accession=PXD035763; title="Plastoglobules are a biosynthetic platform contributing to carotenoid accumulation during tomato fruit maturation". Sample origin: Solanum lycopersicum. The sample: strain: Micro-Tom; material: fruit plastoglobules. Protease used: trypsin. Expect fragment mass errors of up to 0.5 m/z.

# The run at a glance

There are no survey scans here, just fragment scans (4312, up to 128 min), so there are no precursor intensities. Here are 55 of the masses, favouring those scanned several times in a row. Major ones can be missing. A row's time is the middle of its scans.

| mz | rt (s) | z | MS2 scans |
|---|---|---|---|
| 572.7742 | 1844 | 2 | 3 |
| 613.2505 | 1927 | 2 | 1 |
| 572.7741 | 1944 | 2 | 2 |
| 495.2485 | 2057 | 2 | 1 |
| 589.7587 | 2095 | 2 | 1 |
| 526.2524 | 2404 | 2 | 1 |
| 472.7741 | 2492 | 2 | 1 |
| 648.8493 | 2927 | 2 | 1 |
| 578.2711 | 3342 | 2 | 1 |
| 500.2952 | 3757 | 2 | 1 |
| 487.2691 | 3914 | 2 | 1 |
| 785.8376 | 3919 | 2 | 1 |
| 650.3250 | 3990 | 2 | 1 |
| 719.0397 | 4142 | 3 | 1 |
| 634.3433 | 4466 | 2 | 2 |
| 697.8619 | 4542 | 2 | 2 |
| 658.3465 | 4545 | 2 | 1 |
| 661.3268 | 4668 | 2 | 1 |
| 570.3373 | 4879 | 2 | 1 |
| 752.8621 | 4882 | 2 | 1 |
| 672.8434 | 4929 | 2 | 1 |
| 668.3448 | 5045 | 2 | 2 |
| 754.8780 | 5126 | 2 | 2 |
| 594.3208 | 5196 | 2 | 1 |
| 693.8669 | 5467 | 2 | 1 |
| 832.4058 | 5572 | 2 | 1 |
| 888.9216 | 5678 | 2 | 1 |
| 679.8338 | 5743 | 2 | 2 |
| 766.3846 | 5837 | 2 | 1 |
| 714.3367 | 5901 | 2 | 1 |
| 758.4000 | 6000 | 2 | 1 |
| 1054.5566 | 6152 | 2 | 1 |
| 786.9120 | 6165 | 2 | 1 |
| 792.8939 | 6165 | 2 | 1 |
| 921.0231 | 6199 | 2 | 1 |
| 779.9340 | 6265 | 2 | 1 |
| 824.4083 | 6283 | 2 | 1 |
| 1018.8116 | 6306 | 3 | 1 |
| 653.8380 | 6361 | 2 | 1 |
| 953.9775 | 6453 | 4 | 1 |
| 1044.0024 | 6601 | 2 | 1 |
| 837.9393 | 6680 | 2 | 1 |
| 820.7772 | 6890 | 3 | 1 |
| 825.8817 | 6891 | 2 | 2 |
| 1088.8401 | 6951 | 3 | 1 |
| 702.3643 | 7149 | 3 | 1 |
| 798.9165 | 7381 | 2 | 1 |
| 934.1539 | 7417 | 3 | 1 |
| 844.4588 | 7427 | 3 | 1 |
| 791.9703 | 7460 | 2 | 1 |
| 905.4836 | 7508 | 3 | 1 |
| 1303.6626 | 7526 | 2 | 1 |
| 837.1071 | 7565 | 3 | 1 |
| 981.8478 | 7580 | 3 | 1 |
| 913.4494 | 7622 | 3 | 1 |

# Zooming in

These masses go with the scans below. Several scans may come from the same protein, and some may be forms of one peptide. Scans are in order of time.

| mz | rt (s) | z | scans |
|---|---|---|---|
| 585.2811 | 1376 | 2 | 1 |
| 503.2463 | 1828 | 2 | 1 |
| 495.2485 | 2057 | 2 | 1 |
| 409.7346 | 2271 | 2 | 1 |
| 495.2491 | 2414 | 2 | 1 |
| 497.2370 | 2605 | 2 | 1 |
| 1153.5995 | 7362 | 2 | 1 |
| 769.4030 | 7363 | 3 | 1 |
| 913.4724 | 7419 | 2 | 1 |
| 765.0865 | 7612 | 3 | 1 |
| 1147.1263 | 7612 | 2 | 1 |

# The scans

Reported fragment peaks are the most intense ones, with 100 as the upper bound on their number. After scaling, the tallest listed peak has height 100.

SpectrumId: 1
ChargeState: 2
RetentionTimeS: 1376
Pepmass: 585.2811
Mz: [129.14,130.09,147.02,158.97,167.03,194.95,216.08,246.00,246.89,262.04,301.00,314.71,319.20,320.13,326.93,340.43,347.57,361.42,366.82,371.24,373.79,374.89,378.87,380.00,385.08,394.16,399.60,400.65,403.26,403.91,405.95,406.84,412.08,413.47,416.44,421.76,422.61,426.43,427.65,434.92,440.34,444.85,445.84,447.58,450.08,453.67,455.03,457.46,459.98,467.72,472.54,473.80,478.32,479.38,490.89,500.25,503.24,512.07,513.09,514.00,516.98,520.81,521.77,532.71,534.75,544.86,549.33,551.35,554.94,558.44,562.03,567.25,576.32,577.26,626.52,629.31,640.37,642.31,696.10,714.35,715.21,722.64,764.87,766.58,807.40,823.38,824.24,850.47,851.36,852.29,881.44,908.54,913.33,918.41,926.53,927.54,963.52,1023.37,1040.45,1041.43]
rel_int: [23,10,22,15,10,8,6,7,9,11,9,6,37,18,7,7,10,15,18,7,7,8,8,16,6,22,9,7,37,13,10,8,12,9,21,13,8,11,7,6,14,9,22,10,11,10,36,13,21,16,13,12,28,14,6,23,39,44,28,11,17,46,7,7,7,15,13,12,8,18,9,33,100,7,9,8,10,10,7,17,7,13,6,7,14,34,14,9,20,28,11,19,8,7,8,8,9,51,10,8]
Leading candidate: ELREEGHGDK
Probability correct: 0.99
Peak assignments:
y1-H2O 129.14
y1 147.02
y2 262.04
y3 319.20
a3 371.24
b8^2+ or y8-H2O^2+ 455.03
a4 500.25
y9^2+ 520.81
parent-H2O^2+ 576.32
a5 629.31
y6 642.31
b6 714.35
b6 isotope 715.21
b7 851.36
b8 908.54
b9 1023.37
y9 1040.45
y9 isotope 1041.43

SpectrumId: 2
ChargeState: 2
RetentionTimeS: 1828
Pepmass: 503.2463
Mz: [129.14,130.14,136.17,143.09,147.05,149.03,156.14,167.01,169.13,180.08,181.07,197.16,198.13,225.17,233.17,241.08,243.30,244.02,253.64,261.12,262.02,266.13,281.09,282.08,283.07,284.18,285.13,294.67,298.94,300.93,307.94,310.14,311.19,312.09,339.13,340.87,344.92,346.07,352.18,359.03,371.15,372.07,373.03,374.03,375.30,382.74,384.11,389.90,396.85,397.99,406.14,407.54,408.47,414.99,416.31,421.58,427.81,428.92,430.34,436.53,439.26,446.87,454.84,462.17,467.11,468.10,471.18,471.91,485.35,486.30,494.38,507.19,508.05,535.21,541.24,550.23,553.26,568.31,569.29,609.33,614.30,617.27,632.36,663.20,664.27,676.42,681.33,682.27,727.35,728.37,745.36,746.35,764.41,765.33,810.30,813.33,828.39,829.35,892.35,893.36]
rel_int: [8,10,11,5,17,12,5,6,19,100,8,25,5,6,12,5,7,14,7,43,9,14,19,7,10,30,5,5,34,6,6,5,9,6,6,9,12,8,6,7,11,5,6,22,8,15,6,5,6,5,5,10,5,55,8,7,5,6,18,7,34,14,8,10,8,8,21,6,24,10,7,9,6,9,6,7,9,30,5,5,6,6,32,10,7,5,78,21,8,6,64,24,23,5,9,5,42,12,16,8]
Leading candidate: IM[Oxidation]IM[Oxidation]NSHK
Probability correct: 0.99
Peak assignments:
y1-H2O 129.14
y1-NH3 130.14
y1 147.05
a2 233.17
b2 261.12
y2-H2O 266.13
y2 284.18
y3 371.15
b3 374.03
y7^2+ 446.87
y4 485.35
y4 isotope 486.30
y5-H2O 614.30
b5-H2O 617.27
y5 632.36
y6-H2O 727.35
y6 745.36
y6 isotope 746.35
y7 892.35
y7 isotope 893.36

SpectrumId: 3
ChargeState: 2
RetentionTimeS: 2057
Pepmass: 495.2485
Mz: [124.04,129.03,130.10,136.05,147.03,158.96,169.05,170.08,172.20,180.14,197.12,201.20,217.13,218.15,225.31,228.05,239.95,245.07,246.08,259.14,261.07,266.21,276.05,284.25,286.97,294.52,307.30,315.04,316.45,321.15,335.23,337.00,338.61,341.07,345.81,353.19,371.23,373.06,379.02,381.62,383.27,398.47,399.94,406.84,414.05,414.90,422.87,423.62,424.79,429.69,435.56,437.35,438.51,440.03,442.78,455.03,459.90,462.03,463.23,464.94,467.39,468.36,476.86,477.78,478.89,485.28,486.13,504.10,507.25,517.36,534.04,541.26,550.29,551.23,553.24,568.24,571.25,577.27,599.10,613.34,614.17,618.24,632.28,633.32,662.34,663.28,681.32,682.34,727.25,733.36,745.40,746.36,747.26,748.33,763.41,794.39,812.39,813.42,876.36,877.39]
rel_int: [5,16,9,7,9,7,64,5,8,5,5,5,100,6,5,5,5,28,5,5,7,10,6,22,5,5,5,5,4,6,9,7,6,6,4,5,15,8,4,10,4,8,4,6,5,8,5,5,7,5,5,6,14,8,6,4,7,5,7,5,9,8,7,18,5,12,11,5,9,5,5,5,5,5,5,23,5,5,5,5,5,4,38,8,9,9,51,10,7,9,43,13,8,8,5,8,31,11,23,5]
Compared with scan 2, this peptide measures about 16.00 Da lighter. Shared peaks include scan 2's y1, y2, y3, y4, y5 and y6. Shifted by that mass: that scan's b2 to 245.07, y7 to 876.36.
Leading candidate: IMIM[Oxidation]NSHK
Probability correct: 0.99
Peak assignments:
y1-H2O 129.03
y1 147.03
a2 217.13
b2 245.07
y2-H2O 266.21
y2 284.25
y3-H2O 353.19
y3 371.23
y4 485.28
y5 632.28
y5 isotope 633.32
y6 745.40
y6 isotope 746.36
y7 876.36
y7 isotope 877.39

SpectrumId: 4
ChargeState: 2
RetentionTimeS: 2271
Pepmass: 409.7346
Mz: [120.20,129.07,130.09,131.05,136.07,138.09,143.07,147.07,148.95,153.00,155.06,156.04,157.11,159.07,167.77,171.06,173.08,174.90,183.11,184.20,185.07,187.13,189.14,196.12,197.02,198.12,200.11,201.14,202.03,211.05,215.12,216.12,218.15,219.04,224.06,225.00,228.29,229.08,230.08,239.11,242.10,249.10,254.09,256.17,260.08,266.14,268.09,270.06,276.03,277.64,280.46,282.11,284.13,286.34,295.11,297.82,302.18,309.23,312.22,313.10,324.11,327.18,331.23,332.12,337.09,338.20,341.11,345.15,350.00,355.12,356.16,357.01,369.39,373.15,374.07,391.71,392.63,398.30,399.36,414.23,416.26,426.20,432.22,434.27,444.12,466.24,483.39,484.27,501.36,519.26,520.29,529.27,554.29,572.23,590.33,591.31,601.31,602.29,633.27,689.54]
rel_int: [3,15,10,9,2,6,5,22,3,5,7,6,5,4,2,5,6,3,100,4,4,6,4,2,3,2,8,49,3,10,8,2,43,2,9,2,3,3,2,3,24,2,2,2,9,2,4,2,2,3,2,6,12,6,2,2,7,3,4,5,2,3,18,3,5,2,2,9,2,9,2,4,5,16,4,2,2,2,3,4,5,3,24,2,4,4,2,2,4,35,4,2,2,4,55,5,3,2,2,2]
Leading candidate: EVASTLAK
Probability correct: 0.99
Peak assignments:
y1-H2O 129.07
y1 147.07
y2-H2O 200.11
a2 201.14
b2-H2O 211.05
y2 218.15
b2 229.08
y5^2+ 260.08
b3-H2O 282.11
y3 331.23
y7^2+ 345.15
y4-H2O 414.23
y4 432.22
y5 519.26
y5 isotope 520.29
y6 590.33
y6 isotope 591.31
b6 601.31

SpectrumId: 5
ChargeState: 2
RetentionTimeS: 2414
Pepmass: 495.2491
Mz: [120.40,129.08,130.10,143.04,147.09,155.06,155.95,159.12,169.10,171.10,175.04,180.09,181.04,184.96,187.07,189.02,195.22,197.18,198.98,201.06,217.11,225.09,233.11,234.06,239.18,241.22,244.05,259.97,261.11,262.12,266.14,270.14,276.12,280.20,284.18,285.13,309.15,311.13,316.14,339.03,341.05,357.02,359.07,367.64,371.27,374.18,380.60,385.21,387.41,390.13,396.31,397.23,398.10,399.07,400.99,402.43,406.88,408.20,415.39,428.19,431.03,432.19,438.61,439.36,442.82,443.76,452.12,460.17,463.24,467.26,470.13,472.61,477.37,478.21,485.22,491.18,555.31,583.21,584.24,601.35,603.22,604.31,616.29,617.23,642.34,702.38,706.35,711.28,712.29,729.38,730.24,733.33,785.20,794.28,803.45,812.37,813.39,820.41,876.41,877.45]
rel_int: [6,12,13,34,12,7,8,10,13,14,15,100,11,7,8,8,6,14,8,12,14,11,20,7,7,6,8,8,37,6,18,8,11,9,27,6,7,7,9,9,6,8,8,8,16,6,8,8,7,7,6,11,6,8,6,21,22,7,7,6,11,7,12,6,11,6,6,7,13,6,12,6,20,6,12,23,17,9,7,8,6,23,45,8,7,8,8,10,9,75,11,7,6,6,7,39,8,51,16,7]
Same precursor as scan 3, but 6 min later. A modification may sit on another residue here, which would move the fragments between the two sites. Shared peaks include scan 3's y1, y2, y3, y4 and y7.
Leading candidate: IM[Oxidation]IMNSHK
Probability correct: 0.99
Peak assignments:
y1-H2O 129.08
y1-NH3 130.10
y1 147.09
a2 233.11
b2 261.11
y2-H2O 266.14
y2 284.18
y3 371.27
b3 374.18
y4-H2O 467.26
y4 485.22
b5-H2O 601.35
y5 616.29
y5 isotope 617.23
b6 706.35
y6 729.38
y6 isotope 730.24
y7 876.41
y7 isotope 877.45

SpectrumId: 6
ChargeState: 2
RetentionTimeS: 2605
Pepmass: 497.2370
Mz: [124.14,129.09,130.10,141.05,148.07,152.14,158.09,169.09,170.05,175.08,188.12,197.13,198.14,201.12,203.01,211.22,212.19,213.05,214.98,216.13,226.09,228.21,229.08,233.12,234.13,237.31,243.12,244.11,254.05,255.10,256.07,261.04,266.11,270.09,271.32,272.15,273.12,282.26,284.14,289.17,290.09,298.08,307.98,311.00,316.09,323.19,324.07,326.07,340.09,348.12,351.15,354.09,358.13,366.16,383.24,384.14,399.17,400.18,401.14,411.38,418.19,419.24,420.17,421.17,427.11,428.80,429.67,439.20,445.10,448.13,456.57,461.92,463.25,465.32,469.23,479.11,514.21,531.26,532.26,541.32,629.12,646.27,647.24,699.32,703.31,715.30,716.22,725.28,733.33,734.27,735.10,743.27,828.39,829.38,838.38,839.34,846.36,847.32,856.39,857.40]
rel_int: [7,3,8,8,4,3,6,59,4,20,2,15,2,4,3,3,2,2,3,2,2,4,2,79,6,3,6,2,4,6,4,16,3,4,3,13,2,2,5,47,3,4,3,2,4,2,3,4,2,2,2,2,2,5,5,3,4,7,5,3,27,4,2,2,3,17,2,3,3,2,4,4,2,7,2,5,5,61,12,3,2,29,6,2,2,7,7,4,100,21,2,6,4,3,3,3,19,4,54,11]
Leading candidate: M[Oxidation]LSDIENR
Probability correct: 0.99
Peak assignments:
y1-NH3 158.09
y1 175.08
a2 233.12
b2-H2O 243.12
b2 261.04
y2-NH3 272.15
y2 289.17
b3 348.12
y3-H2O 400.18
y3 418.19
y3 isotope 419.24
b4-H2O 445.10
b4 463.25
y4-NH3 514.21
y4 531.26
y4 isotope 532.26
y5 646.27
y5 isotope 647.24
y6-H2O 715.30
y6 733.33
y6 isotope 734.27
y7-H2O 828.39
y7 846.36
y7 isotope 847.32

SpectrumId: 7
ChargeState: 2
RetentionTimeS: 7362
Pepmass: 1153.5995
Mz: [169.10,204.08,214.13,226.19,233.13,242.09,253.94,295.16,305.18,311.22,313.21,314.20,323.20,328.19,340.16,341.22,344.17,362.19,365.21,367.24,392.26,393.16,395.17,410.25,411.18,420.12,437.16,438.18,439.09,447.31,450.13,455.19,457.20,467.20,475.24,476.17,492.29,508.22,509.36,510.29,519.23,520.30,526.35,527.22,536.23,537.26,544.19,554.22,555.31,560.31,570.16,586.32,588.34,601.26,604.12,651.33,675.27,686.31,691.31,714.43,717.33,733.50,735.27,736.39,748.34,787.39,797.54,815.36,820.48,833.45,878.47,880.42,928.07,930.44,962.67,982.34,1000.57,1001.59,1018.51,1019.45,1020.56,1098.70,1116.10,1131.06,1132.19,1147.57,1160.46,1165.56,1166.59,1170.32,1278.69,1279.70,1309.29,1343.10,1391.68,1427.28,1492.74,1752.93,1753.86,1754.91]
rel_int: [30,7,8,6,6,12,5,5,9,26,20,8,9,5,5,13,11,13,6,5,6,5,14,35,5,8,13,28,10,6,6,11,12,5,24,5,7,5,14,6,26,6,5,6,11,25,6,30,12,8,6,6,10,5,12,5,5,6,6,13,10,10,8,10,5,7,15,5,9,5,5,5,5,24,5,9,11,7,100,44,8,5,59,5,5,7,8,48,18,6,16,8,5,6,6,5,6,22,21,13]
Leading candidate: SGPVNVPYTLLFPTSEEGLTGK
Probability correct: 0.98
Peak assignments:
y2 204.08
a3 214.13
b3 242.09
y3 305.18
a4 313.21
b4-H2O 323.20
b4 341.22
b5-H2O 437.16
b5-NH3 438.18
b5-NH3 isotope 439.09
b5 455.19
y5-H2O 457.20
y5 475.24
y5 isotope 476.17
a6 526.35
b6-H2O 536.23
b6-NH3 537.26
b6 554.22
b6 isotope 555.31
y6-H2O 586.32
b7 651.33
y7 733.50
y8 820.48
a10 1000.57
y10 1018.51
y10 isotope 1019.45
y11-H2O 1147.57
y11 1165.56
y11 isotope 1166.59
y12 1278.69
y12 isotope 1279.70
y13 1391.68
y14 1492.74
y16 1752.93
y16 isotope 1753.86

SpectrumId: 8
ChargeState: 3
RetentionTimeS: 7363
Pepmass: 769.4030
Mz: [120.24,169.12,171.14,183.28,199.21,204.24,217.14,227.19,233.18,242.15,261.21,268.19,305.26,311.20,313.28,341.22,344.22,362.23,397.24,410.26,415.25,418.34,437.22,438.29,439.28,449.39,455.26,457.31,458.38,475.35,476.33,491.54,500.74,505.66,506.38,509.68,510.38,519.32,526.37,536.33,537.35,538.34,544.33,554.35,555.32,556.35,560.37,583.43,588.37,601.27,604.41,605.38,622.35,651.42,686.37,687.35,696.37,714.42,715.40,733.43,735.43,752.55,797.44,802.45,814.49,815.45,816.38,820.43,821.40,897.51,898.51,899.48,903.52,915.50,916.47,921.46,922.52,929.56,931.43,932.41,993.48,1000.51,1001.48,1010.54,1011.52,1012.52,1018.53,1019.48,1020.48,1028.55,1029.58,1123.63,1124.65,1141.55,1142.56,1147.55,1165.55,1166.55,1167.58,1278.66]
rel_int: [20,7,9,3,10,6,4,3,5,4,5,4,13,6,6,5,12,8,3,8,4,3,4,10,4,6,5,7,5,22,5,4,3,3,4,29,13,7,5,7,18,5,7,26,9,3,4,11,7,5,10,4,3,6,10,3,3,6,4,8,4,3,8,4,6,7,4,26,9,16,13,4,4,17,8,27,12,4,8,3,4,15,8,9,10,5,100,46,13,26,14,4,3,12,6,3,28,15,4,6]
The same neutral mass as scan 7, at another charge and at about the same time. Recurring here: scan 7's y2, y3, y5, y7, y8, y10, y11 and y12.
Leading candidate: SGPVNVPYTLLFPTSEEGLTGK
Probability correct: 0.99
Peak assignments:
imm(F) 120.24
b4^2+ 171.14
y2 204.24
b3 242.15
y3 305.26
b4 341.22
y4 418.34
b5-H2O 437.22
b5-NH3 438.29
b5-NH3 isotope 439.28
b5 455.26
y5-H2O 457.31
y5 475.35
y5 isotope 476.33
y10^2+ 509.68
b6-H2O 536.33
b6-NH3 537.35
b6-NH3 isotope 538.34
b6 554.35
b6 isotope 555.32
y11^2+ 583.43
y6 604.41
y6 isotope 605.38
b7 651.42
y13^2+ 696.37
y7 733.43
b8-NH3 797.44
y8-H2O 802.45
b8 814.49
y8 820.43
y8 isotope 821.40
b9-H2O 897.51
y9-H2O 903.52
b9 915.50
y9 921.46
y9 isotope 922.52
y10-H2O 1000.51
b10-H2O 1010.54
b10-NH3 1011.52
b10-NH3 isotope 1012.52
y10 1018.53
y10 isotope 1019.48
b10 1028.55
b10 isotope 1029.58
b11-H2O 1123.63
b11 1141.55
b11 isotope 1142.56
y11-H2O 1147.55
y11 1165.55
y11 isotope 1166.55
y12 1278.66

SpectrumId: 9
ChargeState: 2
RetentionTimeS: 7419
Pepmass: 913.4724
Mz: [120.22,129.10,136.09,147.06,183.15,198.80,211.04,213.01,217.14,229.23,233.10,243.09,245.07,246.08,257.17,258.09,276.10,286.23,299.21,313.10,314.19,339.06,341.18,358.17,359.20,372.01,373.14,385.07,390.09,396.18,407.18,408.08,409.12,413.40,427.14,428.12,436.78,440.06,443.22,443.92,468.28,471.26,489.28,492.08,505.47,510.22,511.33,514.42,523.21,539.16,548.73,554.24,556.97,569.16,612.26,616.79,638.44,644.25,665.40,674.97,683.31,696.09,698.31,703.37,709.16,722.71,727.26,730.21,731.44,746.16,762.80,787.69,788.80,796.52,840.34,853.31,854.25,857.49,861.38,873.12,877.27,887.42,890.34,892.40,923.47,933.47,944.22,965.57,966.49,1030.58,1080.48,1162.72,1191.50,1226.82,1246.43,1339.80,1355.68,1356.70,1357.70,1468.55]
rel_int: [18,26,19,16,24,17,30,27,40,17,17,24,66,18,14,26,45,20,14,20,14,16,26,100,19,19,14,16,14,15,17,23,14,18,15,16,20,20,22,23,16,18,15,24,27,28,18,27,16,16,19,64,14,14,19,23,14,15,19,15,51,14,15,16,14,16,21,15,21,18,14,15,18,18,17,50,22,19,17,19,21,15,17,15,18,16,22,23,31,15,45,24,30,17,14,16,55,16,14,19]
Leading candidate: LPFIFQNLGLEYDEK
Probability correct: 0.99
Peak assignments:
y1-H2O 129.10
imm(Y) 136.09
y1 147.06
a2 183.15
b2 211.04
y2-H2O 258.09
y2 276.10
b3 358.17
b3 isotope 359.20
y7^2+ 427.14
a4 443.22
b4 471.26
y4 554.24
y5 683.31
y7 853.31
y7 isotope 854.25
y8 966.49
b9 1030.58
y9 1080.48
y10-NH3 1191.50
y11 1355.68
y11 isotope 1356.70

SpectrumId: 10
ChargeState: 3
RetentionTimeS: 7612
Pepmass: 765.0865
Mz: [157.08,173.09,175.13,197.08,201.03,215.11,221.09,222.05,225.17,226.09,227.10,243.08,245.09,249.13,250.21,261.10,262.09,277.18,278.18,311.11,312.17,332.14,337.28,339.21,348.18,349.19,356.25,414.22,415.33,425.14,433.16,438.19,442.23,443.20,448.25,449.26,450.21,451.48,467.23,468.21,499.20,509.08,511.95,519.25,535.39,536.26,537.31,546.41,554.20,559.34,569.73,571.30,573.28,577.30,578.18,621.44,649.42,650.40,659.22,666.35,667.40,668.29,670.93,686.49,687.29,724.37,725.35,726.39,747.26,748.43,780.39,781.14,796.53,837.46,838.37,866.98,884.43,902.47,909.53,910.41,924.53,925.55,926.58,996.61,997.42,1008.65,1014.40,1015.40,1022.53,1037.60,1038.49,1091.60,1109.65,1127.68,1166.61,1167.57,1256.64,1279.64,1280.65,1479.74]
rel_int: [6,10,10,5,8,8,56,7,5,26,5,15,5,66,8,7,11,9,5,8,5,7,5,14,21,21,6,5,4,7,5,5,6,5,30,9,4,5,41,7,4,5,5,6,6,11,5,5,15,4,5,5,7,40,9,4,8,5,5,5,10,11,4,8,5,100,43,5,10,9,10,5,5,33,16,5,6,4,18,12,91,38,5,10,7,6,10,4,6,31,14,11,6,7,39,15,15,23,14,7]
Leading candidate: TFVPQLQSLLEISIFEVSSR
Probability correct: 0.99
Peak assignments:
y1-H2O 157.08
y1 175.13
a2 221.09
y2-NH3 245.09
b2 249.13
y2 262.09
y3-NH3 332.14
b3 348.18
y3 349.19
y4 448.25
y4 isotope 449.26
y9^2+ 519.25
y5-H2O 559.34
b5 573.28
y5 577.30
y5 isotope 578.18
b6-H2O 668.29
b6 686.49
y6 724.37
y6 isotope 725.35
y7 837.46
y7 isotope 838.37
b8-NH3 884.43
y8 924.53
y8 isotope 925.55
b9-H2O 996.61
b9-H2O isotope 997.42
y9 1037.60
y9 isotope 1038.49
b10-H2O 1109.65
b10 1127.68
y10 1166.61
y10 isotope 1167.57
b11 1256.64
y11 1279.64
y11 isotope 1280.65
y13 1479.74

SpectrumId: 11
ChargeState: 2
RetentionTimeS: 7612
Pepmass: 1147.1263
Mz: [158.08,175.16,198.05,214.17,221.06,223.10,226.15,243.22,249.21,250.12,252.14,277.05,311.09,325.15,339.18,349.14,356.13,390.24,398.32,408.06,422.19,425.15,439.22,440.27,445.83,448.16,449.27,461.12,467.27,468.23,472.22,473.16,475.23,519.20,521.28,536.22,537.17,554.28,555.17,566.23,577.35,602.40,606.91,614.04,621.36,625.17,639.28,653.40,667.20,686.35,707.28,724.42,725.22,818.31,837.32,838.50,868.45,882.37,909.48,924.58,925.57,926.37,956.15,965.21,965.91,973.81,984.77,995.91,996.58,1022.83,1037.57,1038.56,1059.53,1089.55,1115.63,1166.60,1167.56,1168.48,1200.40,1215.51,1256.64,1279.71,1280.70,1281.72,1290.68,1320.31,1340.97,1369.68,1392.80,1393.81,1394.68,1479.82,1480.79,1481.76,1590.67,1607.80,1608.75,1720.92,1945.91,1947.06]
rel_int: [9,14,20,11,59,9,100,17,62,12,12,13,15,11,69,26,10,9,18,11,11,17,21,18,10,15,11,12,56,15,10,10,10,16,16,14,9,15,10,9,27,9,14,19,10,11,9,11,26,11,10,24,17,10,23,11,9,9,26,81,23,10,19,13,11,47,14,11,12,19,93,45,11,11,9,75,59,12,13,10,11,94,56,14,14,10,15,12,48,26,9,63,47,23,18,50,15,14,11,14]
Same neutral mass as scan 10, at another charge and at about the same time. Shared peaks include scan 10's y5, y6, y7, y8, y9, y10, y11 and y13.
Leading candidate: TFVPQLQSLLEISIFEVSSR
Probability correct: 0.99
Peak assignments:
y1-NH3 158.08
y1 175.16
a2 221.06
b2 249.21
y3 349.14
y4 448.16
y5 577.35
b6 686.35
y6 724.42
y7 837.32
y7 isotope 838.50
y8 924.58
y8 isotope 925.57
y17^2+ 973.81
b9-H2O 996.58
y9 1037.57
y9 isotope 1038.56
y10 1166.60
y10 isotope 1167.56
b11 1256.64
y11 1279.71
y11 isotope 1280.70
b12 1369.68
y12 1392.80
y12 isotope 1393.81
y13 1479.82
y13 isotope 1480.79
y14 1607.80
y14 isotope 1608.75
y15 1720.92

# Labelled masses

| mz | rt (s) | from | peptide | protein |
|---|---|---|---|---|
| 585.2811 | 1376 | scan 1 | ELREEGHGDK | LOX1.2 |
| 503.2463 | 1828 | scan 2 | IM[Oxidation]IM[Oxidation]NSHK | LOX1.2 |
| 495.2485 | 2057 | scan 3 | IMIM[Oxidation]NSHK | LOX1.2 |
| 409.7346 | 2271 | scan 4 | EVASTLAK | Prohibitin (A0A3Q7JIS6) |
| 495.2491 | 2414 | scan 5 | IM[Oxidation]IMNSHK | LOX1.2 |
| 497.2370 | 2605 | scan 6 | M[Oxidation]LSDIENR | LOX1.2 |
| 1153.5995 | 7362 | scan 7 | SGPVNVPYTLLFPTSEEGLTGK | LOX1.2 |
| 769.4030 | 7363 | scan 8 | SGPVNVPYTLLFPTSEEGLTGK | LOX1.2 |
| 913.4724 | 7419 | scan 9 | LPFIFQNLGLEYDEK | Prohibitin (A0A3Q7JIS6) |
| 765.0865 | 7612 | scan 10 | TFVPQLQSLLEISIFEVSSR | LOX1.2 |
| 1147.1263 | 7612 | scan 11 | TFVPQLQSLLEISIFEVSSR | LOX1.2 |

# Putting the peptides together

- Scans 1, 2, 3, 5, 6, 7, 8, 10 and 11: 5 peptides of Linoleate 9S-lipoxygenase B (LOX1.2, P38416). These scans cover residues 672-681, 758-777, 809-824 and 830-851 of its 859 residues.
- Scans 4 and 9: 2 peptides of Prohibitin (LOC101261982, A0A3Q7JIS6). These scans cover residues 108-122 and 251-258 of its 279 residues.